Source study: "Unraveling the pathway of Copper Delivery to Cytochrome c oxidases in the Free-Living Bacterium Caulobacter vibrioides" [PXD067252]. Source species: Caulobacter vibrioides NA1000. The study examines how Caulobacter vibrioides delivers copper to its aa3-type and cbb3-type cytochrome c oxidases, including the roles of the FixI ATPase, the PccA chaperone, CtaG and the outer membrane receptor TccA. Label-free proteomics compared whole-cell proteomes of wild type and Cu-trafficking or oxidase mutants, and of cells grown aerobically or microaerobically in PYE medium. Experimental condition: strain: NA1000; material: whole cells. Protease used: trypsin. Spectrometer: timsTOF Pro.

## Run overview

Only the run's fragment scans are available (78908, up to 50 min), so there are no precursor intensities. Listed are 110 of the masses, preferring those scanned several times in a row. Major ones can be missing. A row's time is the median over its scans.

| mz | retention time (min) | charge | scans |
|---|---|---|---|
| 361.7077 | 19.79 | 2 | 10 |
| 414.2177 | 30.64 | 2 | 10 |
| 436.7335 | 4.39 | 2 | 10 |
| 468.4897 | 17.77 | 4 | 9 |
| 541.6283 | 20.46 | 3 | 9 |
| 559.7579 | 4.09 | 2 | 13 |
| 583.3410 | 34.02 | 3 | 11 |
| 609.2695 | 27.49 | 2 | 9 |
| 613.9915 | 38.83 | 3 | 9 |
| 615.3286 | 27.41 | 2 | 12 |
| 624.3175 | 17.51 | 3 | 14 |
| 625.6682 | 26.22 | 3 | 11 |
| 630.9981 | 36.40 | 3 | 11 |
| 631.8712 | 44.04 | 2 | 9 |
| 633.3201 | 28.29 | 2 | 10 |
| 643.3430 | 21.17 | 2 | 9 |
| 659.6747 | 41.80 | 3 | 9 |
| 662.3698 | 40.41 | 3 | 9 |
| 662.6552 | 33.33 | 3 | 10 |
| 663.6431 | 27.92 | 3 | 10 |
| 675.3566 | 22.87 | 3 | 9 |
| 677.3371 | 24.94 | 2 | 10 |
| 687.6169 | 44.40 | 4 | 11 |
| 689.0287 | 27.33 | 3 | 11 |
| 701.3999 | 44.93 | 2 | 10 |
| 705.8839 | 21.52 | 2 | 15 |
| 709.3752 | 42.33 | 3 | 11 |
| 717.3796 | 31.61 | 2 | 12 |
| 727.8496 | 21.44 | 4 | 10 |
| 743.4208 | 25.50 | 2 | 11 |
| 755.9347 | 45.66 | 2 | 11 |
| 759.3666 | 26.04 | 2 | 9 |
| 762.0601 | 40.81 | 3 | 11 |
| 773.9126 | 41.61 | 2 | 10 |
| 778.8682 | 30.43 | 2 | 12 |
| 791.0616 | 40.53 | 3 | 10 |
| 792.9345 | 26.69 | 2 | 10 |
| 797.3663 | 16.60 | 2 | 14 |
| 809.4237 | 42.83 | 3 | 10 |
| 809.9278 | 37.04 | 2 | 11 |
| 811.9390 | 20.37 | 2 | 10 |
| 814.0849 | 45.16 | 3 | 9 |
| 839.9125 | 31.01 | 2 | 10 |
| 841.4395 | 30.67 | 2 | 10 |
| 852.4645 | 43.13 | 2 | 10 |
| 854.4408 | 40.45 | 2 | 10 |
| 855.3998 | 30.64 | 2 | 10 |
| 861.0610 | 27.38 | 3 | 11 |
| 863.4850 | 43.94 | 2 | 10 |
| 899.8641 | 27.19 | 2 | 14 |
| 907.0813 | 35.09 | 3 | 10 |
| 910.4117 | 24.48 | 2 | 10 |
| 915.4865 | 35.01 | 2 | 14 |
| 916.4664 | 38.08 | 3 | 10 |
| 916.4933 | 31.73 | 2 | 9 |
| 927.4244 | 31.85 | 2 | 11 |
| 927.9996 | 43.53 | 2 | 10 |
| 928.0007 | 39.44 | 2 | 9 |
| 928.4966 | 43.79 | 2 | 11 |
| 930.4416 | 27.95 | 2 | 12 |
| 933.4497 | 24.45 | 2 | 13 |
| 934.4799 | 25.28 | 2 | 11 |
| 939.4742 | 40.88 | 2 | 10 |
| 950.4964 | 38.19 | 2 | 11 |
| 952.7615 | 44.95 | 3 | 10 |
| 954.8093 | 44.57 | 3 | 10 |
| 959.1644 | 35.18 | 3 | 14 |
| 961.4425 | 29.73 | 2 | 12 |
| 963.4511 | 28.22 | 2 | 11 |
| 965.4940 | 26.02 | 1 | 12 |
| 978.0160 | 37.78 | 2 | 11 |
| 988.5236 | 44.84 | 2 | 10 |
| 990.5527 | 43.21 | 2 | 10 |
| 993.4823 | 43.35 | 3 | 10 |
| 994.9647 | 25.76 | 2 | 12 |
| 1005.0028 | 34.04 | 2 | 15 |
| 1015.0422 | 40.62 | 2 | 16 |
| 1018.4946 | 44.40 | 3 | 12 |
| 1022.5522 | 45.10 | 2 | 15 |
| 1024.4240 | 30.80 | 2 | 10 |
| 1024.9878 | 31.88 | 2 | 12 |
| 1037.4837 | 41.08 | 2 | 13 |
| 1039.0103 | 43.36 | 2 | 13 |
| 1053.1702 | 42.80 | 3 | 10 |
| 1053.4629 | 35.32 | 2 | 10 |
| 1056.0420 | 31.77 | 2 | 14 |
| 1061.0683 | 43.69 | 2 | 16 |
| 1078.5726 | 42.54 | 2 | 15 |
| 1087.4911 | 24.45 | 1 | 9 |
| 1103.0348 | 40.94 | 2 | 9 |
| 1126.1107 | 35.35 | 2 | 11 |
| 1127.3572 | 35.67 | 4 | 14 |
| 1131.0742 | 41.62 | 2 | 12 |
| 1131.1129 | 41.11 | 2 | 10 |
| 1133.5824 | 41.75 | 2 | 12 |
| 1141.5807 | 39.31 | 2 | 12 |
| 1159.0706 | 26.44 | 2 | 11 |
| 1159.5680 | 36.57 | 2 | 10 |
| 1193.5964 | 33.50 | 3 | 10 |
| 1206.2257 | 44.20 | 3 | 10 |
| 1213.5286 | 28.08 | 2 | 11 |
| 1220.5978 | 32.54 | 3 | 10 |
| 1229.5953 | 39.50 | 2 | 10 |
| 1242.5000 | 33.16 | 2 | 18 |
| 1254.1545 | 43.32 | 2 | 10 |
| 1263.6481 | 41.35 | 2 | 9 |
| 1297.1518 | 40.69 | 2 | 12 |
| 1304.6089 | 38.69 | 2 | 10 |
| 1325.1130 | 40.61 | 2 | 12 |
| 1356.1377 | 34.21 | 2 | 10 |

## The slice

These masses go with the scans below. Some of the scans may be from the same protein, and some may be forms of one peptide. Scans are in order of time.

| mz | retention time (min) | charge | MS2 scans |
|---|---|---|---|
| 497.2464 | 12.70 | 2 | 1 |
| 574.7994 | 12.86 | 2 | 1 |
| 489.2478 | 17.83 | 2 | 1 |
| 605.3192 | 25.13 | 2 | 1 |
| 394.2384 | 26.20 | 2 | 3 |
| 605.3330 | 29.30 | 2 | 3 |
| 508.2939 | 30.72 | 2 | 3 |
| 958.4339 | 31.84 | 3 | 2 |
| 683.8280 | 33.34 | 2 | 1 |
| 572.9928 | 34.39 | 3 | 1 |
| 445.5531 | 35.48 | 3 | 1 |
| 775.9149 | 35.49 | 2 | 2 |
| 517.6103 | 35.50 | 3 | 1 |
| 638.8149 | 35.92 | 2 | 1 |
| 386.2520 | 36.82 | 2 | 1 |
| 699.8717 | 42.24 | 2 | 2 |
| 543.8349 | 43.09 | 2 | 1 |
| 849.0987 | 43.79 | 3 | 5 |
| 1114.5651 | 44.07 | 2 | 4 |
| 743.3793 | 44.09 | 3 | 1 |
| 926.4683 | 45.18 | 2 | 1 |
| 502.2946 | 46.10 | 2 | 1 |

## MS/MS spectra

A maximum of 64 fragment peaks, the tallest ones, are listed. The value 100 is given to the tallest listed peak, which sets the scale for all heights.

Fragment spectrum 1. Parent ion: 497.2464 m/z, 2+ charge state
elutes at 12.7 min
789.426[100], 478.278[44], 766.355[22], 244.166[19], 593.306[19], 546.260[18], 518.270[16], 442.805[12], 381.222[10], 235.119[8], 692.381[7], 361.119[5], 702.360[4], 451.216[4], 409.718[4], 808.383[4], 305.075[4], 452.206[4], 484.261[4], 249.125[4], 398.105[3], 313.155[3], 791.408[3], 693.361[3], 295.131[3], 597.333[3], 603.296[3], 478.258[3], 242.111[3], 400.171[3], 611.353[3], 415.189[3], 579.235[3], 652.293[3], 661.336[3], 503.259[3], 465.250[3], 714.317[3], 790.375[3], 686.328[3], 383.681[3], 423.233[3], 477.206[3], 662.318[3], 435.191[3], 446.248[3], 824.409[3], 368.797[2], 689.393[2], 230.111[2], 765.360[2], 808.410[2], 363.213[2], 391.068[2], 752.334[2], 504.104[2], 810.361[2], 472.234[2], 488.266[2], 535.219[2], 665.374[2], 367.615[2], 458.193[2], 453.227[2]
Top candidate: GM(+15.99)PVDPHPK, 0.99
Source protein: DNA topoisomerase 4 subunit B (parE, O54479)
Assignments: y7 (789.426), y4 (478.278), y2 (244.166), y5 (593.306), y3 (381.222), int PH (235.119), y6 (692.381), b8-H2O 2+ (415.189), precursor-CH4SO 2+ (465.250), b7-CH4SO (686.328), y3-H2O (363.213)

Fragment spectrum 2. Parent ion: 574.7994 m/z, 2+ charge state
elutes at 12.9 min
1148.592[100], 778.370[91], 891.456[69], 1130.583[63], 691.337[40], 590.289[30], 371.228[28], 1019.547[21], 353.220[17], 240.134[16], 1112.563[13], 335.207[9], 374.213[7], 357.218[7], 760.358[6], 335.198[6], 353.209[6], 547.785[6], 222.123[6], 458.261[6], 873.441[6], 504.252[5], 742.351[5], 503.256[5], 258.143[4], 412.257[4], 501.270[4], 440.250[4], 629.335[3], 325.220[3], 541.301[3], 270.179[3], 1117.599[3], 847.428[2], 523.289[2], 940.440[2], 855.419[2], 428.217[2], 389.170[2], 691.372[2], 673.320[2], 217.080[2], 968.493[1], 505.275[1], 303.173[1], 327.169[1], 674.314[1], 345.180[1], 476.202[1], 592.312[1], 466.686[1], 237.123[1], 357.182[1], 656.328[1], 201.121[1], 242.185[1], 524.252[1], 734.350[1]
Top candidate: EKLSTSEAQR, 0.99
Source protein: DNA topoisomerase 4 subunit B (parE, O54479)
Assignments: precursor (1148.592), y7 (778.370), y8 (891.456), y6 (691.337), y5 (590.289), b3 (371.228), y9 (1019.547), b3-H2O (353.220), b2-H2O (240.134), y3 (374.213), y7-H2O (760.358), b4 (458.261), y8-H2O (873.441), y4 (503.256), b2 (258.143), y9-H2O 2+ (501.270), b4-H2O (440.250), b5-H2O (541.301), y6-H2O (673.320), int SE (217.080), y6-NH3 (674.314), int LS (201.121), int KL (242.185)

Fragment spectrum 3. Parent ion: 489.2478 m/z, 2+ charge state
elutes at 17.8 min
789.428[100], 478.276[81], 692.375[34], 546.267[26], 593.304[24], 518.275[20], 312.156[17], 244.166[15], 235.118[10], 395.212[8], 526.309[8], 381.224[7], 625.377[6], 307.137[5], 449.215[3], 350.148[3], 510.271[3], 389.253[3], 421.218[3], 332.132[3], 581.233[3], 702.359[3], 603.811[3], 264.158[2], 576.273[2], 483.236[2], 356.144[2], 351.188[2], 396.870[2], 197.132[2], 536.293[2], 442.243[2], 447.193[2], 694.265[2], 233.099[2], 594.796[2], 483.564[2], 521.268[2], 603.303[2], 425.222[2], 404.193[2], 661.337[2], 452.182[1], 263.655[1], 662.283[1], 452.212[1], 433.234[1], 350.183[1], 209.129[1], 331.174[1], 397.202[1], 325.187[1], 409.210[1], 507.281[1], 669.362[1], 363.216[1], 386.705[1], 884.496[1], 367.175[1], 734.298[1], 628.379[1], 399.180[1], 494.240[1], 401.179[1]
Compared with scan 1, the neutral mass is about 16.00 Da lighter. Recurring here: scan 1's y2, y3, y4, y5, y6 and y7.
Top candidate: GMPVDPHPK, 0.99
Source protein: DNA topoisomerase 4 subunit B (parE, O54479)
Assignments: y7 (789.428), y4 (478.276), y6 (692.375), int PVDPH (546.267), y5 (593.304), int PVD (312.156), y2 (244.166), int PH (235.118), y7 2+ (395.212), y3 (381.224), int VDPH (449.215), int DPH (350.148), y5-NH3 (576.273), int PVDP (409.210), y3-H2O (363.216), y7-NH3 2+ (386.705), b4-H2O (367.175)

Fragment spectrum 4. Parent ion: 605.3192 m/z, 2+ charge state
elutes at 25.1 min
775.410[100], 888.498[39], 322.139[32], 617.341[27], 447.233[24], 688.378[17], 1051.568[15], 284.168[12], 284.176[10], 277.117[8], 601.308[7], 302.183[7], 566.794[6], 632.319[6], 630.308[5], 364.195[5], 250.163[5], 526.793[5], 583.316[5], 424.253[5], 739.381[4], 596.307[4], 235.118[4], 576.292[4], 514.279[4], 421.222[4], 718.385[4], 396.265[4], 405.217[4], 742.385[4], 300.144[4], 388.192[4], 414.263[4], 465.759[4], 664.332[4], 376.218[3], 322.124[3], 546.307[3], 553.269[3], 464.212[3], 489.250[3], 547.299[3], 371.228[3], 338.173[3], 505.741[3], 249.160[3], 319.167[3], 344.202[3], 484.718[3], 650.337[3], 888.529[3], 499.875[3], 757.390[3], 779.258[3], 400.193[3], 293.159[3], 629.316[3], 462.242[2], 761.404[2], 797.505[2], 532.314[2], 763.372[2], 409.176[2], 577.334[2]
Top candidate: SAYLSAAVYHK, 0.99
Source protein: TonB-dependent maltose outer membrane transporter malA (malA, A0A0H3C8W8)
Assignments: y7 (775.410), y8 (888.498), b3 (322.139), y5 (617.341), y3 (447.233), y6 (688.378), y9 (1051.568), y2 (284.168), precursor-H2O 2+ (596.307), b7 (664.332), y4 (546.307), y7-H2O (757.390)

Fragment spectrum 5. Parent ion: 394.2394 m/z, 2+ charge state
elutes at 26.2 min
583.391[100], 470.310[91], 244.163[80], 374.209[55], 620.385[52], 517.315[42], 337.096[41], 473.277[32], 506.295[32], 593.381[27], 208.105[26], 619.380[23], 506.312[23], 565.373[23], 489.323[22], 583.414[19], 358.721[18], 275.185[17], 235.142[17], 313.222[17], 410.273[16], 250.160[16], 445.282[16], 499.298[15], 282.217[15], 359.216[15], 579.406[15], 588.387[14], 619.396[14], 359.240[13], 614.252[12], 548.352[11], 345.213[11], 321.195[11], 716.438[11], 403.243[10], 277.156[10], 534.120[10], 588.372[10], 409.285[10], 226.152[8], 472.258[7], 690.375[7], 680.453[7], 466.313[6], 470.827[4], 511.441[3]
Top candidate: none found

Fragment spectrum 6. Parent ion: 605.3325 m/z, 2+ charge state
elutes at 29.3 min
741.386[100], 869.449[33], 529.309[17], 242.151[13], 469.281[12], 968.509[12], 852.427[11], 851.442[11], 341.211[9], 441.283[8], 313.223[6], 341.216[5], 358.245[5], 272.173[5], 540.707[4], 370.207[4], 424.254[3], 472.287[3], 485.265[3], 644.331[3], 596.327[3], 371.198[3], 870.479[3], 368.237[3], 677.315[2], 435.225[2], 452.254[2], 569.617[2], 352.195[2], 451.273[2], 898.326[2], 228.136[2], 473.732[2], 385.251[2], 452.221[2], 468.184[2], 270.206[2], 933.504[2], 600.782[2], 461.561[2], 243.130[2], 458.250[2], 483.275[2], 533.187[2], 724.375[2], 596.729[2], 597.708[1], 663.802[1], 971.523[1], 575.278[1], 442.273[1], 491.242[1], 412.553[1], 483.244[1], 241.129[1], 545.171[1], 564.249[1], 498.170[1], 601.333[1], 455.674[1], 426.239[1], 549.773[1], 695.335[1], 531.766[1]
Top candidate: AGLVQPDGSIPR, 0.99
Source protein: Guanine-hypoxanthine permease (CCNA_00186, A0A0H3C2Z3)
Assignments: y7 (741.386), y8 (869.449), y5 (529.309), b3 (242.151), b5 (469.281), y9 (968.509), y8-NH3 (852.427), y8-H2O (851.442), a5 (441.283), a4 (313.223), b4 (341.216), y2 (272.173), y4 (472.287), y6 (644.331), precursor-H2O 2+ (596.327), y7 2+ (371.198), y8 2+ (435.225), b5-NH3 (452.254), b5-H2O (451.273), int VQ (228.136), y3 (385.251), y7-NH3 (724.375)

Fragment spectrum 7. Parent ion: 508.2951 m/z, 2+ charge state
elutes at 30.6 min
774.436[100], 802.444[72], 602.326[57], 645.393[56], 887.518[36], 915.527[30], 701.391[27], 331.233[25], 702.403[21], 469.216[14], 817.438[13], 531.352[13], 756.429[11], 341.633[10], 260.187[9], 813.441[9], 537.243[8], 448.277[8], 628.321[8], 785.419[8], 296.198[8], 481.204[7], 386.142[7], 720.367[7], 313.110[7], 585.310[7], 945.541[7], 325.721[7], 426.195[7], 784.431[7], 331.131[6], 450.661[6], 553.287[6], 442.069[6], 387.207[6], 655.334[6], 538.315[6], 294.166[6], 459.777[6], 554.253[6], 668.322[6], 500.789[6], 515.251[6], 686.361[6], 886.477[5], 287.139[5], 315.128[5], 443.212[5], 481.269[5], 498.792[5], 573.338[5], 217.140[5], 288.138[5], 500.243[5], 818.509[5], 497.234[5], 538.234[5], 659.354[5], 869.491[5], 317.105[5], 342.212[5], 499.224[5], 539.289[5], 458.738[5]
Top candidate: AGLENSIALK, 0.50; or AGIENSIALK, 0.50
The I/L forms fit the peaks equally well.
Source protein: TonB-dependent maltose outer membrane transporter malA (malA, A0A0H3C8W8)
Assignments, assuming the first: y7 (774.436), y6 (645.393), y8 (887.518), y3 (331.233), y5 (531.352), y7-H2O (756.429), b6-H2O (554.253), b7-NH3 (668.322)

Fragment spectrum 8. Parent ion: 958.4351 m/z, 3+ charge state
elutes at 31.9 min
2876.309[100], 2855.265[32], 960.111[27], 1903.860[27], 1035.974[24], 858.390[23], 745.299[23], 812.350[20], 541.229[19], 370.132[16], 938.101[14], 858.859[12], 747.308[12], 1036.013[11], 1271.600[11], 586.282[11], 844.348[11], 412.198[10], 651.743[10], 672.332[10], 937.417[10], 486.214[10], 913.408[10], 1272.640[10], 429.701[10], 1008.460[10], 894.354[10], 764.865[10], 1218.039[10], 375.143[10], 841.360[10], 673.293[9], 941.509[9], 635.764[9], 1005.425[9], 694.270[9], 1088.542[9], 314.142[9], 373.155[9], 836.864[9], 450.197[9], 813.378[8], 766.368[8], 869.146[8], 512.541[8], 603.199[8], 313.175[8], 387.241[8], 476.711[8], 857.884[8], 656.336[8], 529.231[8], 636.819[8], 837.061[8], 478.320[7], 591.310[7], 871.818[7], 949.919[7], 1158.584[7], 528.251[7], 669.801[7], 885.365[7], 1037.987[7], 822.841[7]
Top candidate: SSGAHTGDVSAEM(+15.99)VADAGGSLVIC(+57.02)GHSER, 0.90
Source protein: Triosephosphate isomerase (tpiA, Q9A733)
Assignments: y18 (1903.860), y7 (858.390), y6 (745.299), b9 (812.350), b6 (541.229), b19 2+ (858.859), y12 (1271.600), y7 2+ (429.701), b22 2+ (1008.460), y15 2+ (764.865), y7-NH3 (841.360), b14 2+ (673.293), y6 2+ (373.155), b10 2+ (450.197), b11-H2O 2+ (476.711), b21-H2O 2+ (949.919), y4 (528.251)

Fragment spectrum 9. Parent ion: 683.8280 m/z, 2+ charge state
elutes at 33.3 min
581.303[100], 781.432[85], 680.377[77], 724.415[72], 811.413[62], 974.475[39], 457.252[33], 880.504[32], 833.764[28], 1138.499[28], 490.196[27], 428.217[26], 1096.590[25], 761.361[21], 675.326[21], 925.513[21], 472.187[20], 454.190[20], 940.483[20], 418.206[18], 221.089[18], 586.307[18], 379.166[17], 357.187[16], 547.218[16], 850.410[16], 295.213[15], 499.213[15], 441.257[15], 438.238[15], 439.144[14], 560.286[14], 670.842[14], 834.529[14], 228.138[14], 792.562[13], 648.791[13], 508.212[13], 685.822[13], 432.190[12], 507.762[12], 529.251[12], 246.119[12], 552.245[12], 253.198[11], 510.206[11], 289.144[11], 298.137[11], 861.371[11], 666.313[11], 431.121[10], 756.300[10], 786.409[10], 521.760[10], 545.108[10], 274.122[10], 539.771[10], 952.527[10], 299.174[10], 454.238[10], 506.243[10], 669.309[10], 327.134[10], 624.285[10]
Top candidate: YGATYMVGVSYR, 0.90
Source protein: TonB-dependent maltose outer membrane transporter malA (malA, A0A0H3C8W8)
Assignments: y5 (581.303), y6 (680.377), y7 (811.413), y8 (974.475), b2 (221.089)

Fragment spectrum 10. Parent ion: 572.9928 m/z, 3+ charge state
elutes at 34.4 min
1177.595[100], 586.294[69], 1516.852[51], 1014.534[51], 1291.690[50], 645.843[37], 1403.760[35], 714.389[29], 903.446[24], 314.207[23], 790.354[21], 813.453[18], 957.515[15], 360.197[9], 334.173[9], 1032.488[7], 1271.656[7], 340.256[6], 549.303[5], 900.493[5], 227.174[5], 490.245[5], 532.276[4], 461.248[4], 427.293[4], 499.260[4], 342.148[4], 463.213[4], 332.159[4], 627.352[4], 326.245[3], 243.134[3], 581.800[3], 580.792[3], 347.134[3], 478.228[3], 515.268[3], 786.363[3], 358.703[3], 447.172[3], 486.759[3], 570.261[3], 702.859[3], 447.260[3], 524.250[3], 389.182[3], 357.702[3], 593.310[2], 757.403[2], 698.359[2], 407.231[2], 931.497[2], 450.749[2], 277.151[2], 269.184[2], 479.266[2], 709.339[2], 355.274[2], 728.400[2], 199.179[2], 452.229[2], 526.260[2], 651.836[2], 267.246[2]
Top candidate: TVLILYGGSVKPENAR, 0.99
Source protein: Triosephosphate isomerase (tpiA, Q9A733)
Assignments: y11 (1177.595), y5 (586.294), y14 (1516.852), y10 (1014.534), y12 2+ (645.843), y13 (1403.760), y6 (714.389), b3 (314.207), y7 (813.453), y9 (957.515), y3 (360.197), int LYG (334.173), y8 (900.493), int LI (227.174), b4 (427.293), y10-NH3 2+ (499.260), int VLI (326.245), y11-NH3 2+ (580.792), int ILYG (447.260), y6 2+ (357.702), y7 2+ (407.231), y8 2+ (450.749), y9 2+ (479.266), int LI-CO (199.179)

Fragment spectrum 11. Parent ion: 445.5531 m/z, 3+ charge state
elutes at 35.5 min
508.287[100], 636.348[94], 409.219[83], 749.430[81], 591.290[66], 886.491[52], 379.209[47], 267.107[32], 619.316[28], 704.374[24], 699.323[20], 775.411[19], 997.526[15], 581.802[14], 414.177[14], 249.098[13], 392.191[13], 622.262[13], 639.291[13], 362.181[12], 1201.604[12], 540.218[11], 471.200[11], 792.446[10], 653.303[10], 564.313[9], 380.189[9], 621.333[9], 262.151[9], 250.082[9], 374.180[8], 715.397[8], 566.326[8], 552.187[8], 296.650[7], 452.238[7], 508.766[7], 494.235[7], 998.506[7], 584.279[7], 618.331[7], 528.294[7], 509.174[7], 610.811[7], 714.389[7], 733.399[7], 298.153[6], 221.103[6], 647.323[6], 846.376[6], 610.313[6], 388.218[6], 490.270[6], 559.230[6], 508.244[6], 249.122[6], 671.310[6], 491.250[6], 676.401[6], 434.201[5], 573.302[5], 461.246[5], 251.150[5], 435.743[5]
Top candidate: DGFEHLQVFSR, 0.99
Source protein: DNA topoisomerase 4 subunit B (parE, O54479)
Assignments: y4 (508.287), y5 (636.348), y3 (409.219), y6 (749.430), y7 (886.491), int HLQ (379.209), int EH (267.107), y5-NH3 (619.316), y8-H2O (997.526), y9 2+ (581.802), int FEH (414.177), int EH-H2O (249.098), y3-NH3 (392.191), int EHL-H2O (362.181), y10-H2O (1201.604), int GFEH (471.200), int EHL (380.189), y2 (262.151), y8-NH3 (998.506), y5-H2O (618.331), y10 2+ isotope (610.811), y10 2+ (610.313), y4-H2O (490.270), int HL (251.150)

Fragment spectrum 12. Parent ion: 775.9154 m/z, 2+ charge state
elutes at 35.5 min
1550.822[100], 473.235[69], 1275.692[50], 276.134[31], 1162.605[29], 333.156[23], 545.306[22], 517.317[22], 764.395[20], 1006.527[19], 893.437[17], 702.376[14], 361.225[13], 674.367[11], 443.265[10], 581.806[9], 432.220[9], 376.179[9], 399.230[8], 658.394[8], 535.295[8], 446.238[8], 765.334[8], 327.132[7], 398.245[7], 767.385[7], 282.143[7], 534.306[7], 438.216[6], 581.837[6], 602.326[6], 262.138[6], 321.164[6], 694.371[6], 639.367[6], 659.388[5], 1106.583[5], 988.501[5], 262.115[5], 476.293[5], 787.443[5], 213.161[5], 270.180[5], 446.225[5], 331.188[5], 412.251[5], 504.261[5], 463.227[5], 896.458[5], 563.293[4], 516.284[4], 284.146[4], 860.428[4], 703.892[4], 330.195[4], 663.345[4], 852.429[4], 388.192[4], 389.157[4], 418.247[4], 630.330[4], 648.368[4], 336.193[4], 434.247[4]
Top candidate: FGAIGVLEYKPNDK, 0.99
Source protein: TonB-dependent maltose outer membrane transporter malA (malA, A0A0H3C8W8)
Assignments: precursor (1550.822), y4 (473.235), y11 (1275.692), b3 (276.134), y10 (1162.605), b6 (545.306), y6 (764.395), y8 (1006.527), y7 (893.437), y13 2+ (702.376), y10 2+ (581.806), y3 (376.179), b7 (658.394), b5 (446.238), int PND (327.132), y7-H2O 2+ (438.216), y2 (262.138), y8-H2O (988.501), b8 (787.443), int VL (213.161), int IGV (270.180), a5 (418.247)

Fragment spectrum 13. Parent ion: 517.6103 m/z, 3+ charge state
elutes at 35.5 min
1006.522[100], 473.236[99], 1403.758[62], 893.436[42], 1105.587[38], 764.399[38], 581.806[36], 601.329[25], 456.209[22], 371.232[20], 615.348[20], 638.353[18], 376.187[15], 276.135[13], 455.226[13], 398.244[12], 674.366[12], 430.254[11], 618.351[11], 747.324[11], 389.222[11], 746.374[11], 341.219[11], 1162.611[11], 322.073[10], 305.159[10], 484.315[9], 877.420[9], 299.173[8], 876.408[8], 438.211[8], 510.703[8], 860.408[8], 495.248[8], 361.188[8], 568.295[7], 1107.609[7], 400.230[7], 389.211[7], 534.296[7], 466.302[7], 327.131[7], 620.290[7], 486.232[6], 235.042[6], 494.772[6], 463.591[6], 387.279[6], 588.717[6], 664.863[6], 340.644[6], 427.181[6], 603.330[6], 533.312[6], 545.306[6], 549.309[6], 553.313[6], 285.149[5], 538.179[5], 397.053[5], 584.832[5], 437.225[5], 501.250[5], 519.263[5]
Same neutral mass as scan 12, in a different charge state and at about the same time. Recurring here: scan 12's b6, y3, y4, y6, y7, y8, y10 and y10 2+.
Top candidate: FGAIGVLEYKPNDK, 0.99
Source protein: TonB-dependent maltose outer membrane transporter malA (malA, A0A0H3C8W8)
Assignments: y8 (1006.522), y4 (473.236), y13 (1403.758), y7 (893.436), y9 (1105.587), y6 (764.399), y10 2+ (581.806), y5 (601.329), y4-NH3 (456.209), y11 2+ (638.353), y3 (376.187), b3 (276.135), y4-H2O (455.226), b4 (389.222), y6-H2O (746.374), int AIGV (341.219), y10 (1162.611), int GAIG (299.173), y7-NH3 (876.408), y7-H2O 2+ (438.211), y8-NH3 2+ (495.248), int LEYK (534.296), int PND (327.131), y12-H2O 2+ (664.863), b6 (545.306)

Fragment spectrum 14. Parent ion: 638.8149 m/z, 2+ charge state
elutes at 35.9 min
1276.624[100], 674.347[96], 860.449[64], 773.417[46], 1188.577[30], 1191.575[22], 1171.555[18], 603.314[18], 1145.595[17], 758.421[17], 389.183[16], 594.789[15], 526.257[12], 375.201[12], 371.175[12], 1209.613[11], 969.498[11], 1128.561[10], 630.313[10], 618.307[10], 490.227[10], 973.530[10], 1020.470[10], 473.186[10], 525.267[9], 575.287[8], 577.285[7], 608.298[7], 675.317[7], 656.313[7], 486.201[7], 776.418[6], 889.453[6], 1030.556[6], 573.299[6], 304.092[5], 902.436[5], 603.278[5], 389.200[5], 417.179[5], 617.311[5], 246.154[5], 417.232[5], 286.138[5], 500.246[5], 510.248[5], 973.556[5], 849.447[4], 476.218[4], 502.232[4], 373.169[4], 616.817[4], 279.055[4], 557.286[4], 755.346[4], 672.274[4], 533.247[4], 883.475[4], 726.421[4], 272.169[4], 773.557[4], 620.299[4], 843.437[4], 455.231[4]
Top candidate: MN(+0.98)GLSVALDEAR, 0.99
Source protein: Triosephosphate isomerase (tpiA, Q9A733)
Assignments: precursor (1276.624), y6 (674.347), y8 (860.449), y7 (773.417), y5 (603.314), y11 (1145.595), y3 (375.201), y11-NH3 (1128.561), y4 (490.227), y9 (973.530), a6 (575.287), b7-H2O (656.313), b5-H2O (486.201), y10 (1030.556), y11 2+ (573.299), b3 (304.092), b9 (902.436), b6 (603.278), b4 (417.179), y2 (246.154), int N(+0.98)GL (286.138), int N(+0.98)GLS (373.169), y8-NH3 (843.437)

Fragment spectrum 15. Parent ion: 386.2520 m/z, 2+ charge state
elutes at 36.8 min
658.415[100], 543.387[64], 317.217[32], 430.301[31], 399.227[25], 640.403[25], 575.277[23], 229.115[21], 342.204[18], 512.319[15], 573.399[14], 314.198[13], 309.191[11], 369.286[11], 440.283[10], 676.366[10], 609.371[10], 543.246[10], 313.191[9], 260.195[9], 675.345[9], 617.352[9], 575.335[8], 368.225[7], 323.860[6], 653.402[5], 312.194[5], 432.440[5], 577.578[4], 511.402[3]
Top candidate: LDLIGIK, 0.99
Source protein: TonB-dependent maltose outer membrane transporter malA (malA, A0A0H3C8W8)
Assignments: y6 (658.415), y5 (543.387), y3 (317.217), y4 (430.301), y6-H2O (640.403), b2 (229.115), b3 (342.204), y2 (260.195)

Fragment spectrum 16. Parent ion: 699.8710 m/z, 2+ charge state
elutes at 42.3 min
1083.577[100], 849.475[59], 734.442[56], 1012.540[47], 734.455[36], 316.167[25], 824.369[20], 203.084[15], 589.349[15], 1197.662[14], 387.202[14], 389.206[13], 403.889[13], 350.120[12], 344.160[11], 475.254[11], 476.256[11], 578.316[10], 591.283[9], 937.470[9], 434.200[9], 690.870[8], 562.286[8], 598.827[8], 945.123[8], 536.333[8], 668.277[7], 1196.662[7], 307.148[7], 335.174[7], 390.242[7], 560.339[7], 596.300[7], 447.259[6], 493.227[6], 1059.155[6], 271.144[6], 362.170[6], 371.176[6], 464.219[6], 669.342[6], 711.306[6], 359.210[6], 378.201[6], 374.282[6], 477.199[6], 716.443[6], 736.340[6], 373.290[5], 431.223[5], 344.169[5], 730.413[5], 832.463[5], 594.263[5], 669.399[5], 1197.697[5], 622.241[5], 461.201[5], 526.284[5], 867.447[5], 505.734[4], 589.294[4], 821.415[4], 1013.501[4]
Top candidate: AMLAYDPTYLLK, 0.90
Source protein: TonB-dependent maltose outer membrane transporter malA (malA, A0A0H3C8W8)
Assignments: y9 (1083.577), y7 (849.475), y6 (734.442), y8 (1012.540), b3 (316.167), b2 (203.084), b4 (387.202), int PTY-H2O (344.160), int PTYL (475.254), precursor-H2O 2+ (690.870), y10 2+ (598.827), y10 (1196.662), int PTY (362.170), y6-NH3 2+ (359.210), int TYL (378.201), int YDPT (477.199), y6-H2O (716.443)

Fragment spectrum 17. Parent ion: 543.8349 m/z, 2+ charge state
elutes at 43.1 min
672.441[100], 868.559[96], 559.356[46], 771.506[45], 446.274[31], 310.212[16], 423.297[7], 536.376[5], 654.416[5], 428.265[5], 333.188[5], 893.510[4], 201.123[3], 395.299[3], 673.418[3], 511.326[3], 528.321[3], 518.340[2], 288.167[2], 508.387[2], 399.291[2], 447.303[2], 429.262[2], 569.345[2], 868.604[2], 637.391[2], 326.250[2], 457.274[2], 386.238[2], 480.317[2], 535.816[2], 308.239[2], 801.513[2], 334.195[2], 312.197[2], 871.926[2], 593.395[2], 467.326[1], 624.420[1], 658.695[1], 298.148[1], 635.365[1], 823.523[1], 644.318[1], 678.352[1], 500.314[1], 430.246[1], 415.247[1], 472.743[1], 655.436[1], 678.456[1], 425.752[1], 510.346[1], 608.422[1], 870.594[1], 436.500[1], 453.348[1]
Top candidate: AFPVLILSAR, 0.99
Source protein: Two-component response regulator (CCNA_01362, A0A0H3C740)
Assignments: y6 (672.441), y8 (868.559), y5 (559.356), y7 (771.506), y4 (446.274), int PVL (310.212), int PVLI (423.297), y4-H2O (428.265), y3 (333.188), int LS (201.123), b5 (528.321), a3 (288.167)

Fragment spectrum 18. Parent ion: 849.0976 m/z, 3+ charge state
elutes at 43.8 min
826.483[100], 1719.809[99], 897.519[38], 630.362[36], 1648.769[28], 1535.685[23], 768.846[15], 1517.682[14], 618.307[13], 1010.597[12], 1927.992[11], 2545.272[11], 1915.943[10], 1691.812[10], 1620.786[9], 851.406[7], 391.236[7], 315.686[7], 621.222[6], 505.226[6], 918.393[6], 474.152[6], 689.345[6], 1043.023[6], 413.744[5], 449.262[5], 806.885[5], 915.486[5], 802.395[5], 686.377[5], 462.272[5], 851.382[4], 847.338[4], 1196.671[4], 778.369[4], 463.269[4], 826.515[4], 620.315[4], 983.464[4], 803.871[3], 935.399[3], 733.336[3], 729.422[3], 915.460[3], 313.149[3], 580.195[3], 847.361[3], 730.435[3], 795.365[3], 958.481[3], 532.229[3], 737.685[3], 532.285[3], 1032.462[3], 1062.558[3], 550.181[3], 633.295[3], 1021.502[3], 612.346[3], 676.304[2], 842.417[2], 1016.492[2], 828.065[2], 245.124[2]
Top candidate: SSSDKIPSLFGDDDALAPVPAAPFK, 0.99
Source protein: DNA topoisomerase 4 subunit B (parE, O54479)
Assignments: y8 (826.483), b17 (1719.809), y9 (897.519), y6 (630.362), b16 (1648.769), b15 (1535.685), b15-H2O (1517.682), b6 (618.307), y10 (1010.597), y19 (1927.992), precursor (2545.272), b19 (1915.943), a17 (1691.812), a16 (1620.786), b17-H2O 2+ (851.406), y3 (391.236), y6 2+ (315.686), b5 (505.226), y8 2+ (413.744), y9 2+ (449.262), b9 (915.486), b8 (802.395), y4 (462.272), y12 (1196.671), y7 (729.422), b19 2+ (958.481), b10 (1062.558)

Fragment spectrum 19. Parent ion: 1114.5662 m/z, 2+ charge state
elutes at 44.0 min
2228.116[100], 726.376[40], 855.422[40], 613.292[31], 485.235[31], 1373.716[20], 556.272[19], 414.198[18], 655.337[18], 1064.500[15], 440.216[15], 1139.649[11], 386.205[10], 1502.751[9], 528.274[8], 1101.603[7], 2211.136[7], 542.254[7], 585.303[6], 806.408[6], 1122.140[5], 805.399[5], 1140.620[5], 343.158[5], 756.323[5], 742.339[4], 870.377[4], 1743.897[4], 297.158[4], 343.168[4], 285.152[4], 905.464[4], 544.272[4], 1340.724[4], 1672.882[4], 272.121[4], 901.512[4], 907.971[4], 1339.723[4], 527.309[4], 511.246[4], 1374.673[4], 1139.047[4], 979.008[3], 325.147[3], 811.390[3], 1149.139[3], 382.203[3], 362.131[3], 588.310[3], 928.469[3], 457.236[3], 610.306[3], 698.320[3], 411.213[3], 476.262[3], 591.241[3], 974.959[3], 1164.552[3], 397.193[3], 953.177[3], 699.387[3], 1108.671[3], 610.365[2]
Top candidate: AEAAAAAGLEPIVC(+57.02)VGETLETR, 0.90
Source protein: Triosephosphate isomerase (tpiA, Q9A733)
Assignments: precursor (2228.116), b9 (726.376), b10 (855.422), b8 (613.292), b6 (485.235), y12 (1373.716), b7 (556.272), b5 (414.198), y9 (1064.500), a5 (386.205), y13 (1502.751), a7 (528.274), a8 (585.303), y7 (805.399), b4 (343.158), y16 (1743.897), b3 (272.121), y17 2+ (907.971), y19 2+ (979.008), b4-H2O (325.147)

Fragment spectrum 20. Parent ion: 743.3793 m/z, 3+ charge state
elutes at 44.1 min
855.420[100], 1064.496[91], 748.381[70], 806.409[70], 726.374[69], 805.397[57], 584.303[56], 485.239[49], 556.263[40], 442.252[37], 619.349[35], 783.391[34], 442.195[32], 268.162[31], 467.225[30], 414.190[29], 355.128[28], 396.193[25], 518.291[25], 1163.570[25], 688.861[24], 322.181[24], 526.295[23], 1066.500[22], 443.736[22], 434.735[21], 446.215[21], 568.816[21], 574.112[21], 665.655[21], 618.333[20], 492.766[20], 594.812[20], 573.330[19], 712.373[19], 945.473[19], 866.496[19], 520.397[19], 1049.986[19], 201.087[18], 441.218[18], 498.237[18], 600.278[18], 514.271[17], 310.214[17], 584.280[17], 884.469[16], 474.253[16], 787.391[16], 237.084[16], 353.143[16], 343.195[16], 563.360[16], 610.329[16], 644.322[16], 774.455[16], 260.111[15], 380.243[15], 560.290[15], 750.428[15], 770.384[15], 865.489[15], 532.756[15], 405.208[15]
The same neutral mass as scan 19, at another charge and at about the same time. Recurring here: that scan's b5, b6, b7, b9, b10, y7 and y9.
Top candidate: AEAAAAAGLEPIVC(+57.02)VGETLETR, 0.99
Source protein: Triosephosphate isomerase (tpiA, Q9A733)
Assignments: b10 (855.420), y9 (1064.496), y6 (748.381), b9 (726.374), y7 (805.397), b6 (485.239), b7 (556.263), y5 (619.349), b6-H2O (467.225), b5 (414.190), b5-H2O (396.193), y4 (518.291), y10 (1163.570), y8-H2O 2+ (443.736), b2 (201.087), int PIV (310.214), y7-H2O (787.391), y9 2+ (532.756), y3 (405.208)

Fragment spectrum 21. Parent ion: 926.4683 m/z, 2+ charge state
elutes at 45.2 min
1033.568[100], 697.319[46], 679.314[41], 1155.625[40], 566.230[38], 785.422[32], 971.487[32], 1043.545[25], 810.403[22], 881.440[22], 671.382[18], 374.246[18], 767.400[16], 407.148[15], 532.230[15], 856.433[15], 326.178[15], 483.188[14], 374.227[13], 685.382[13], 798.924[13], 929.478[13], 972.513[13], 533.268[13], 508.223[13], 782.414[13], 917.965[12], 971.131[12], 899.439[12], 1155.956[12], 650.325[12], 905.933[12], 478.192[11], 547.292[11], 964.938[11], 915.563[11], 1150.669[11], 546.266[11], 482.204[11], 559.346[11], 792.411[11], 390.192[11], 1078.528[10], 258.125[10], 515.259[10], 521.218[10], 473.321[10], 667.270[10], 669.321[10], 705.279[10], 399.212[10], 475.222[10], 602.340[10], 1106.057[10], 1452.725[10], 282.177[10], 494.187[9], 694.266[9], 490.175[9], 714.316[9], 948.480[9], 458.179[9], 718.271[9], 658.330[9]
Top candidate: N(+0.98)GFYTLIADANPAVQTR, 0.75; or anything else, 0.25
Source protein: TonB-dependent maltose outer membrane transporter malA (malA, A0A0H3C8W8), if the peptide is right
Assignments: b6 (697.319), b6-H2O (679.314), y11 (1155.625), b5-H2O (566.230), y7 (785.422), y9 (971.487), b7 (810.403), b8 (881.440), y6 (671.382), b4 (483.188), y13 2+ (685.382), precursor-NH3 2+ (917.965), a6 (669.321)

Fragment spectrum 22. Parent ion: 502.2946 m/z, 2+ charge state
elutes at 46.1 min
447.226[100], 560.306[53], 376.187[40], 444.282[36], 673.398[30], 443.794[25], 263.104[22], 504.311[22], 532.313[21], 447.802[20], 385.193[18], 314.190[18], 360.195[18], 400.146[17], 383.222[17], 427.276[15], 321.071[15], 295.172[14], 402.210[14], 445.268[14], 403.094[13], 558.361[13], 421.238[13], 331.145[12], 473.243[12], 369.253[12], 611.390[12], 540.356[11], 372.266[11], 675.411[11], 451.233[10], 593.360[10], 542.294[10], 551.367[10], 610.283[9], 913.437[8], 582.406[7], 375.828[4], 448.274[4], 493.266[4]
Top candidate: DFLAIIQAL, 0.99
Source protein: Triosephosphate isomerase (tpiA, Q9A733)
Assignments: b4 (447.226), b5 (560.306), b3 (376.187), y4 (444.282), b6 (673.398), b2 (263.104), a5 (532.313), b5-H2O (542.294)

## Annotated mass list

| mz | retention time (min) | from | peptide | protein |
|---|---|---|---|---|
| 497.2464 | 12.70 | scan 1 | GM(+15.99)PVDPHPK | parE |
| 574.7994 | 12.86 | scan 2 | EKLSTSEAQR | parE |
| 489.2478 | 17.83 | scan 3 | GMPVDPHPK | parE |
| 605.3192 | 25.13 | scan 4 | SAYLSAAVYHK | malA |
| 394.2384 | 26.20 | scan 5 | unlabelled | - |
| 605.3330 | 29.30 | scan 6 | AGLVQPDGSIPR | Guanine-hypoxanthine permease (A0A0H3C2Z3) |
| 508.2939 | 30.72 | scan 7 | AGLENSIALK (I or L uncertain) | malA |
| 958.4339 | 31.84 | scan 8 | SSGAHTGDVSAEM(+15.99)VADAGGSLVIC(+57.02)GHSER | tpiA |
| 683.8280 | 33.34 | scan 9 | YGATYMVGVSYR | malA |
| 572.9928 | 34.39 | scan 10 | TVLILYGGSVKPENAR | tpiA |
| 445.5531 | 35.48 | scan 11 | DGFEHLQVFSR | parE |
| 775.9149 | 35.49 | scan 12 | FGAIGVLEYKPNDK | malA |
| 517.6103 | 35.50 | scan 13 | FGAIGVLEYKPNDK | malA |
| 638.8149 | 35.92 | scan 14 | MN(+0.98)GLSVALDEAR | tpiA |
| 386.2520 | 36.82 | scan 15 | LDLIGIK | malA |
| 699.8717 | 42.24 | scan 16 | AMLAYDPTYLLK | malA |
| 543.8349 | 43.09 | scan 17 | AFPVLILSAR | Two-component response regulator (A0A0H3C740) |
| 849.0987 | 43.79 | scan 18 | SSSDKIPSLFGDDDALAPVPAAPFK | parE |
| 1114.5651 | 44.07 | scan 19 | AEAAAAAGLEPIVC(+57.02)VGETLETR | tpiA |
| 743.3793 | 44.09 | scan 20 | AEAAAAAGLEPIVC(+57.02)VGETLETR | tpiA |
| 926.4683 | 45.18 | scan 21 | N(+0.98)GFYTLIADANPAVQTR (uncertain) | malA, if the peptide is right |
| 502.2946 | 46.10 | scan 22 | DFLAIIQAL | tpiA |

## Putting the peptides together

- Scans 1, 2, 3, 11 and 18: 4 peptides of DNA topoisomerase 4 subunit B (parE, O54479). These scans cover residues 2-26, 126-134, 187-197 and 398-407 of its 695 residues.
- Scans 4, 7, 9, 12, 13, 15 and 16: 6 peptides of TonB-dependent maltose outer membrane transporter malA (malA, A0A0H3C8W8). These scans cover residues 54-63, 270-283, 521-539, 705-715 and 909-920 of its 921 residues. Scan 21 may belong here too.
- Scans 8, 10, 14, 19, 20 and 22: 5 peptides of Triosephosphate isomerase (tpiA, Q9A733). These scans cover residues 18-29, 76-104, 119-140, 208-223 and 245-253 of its 253 residues.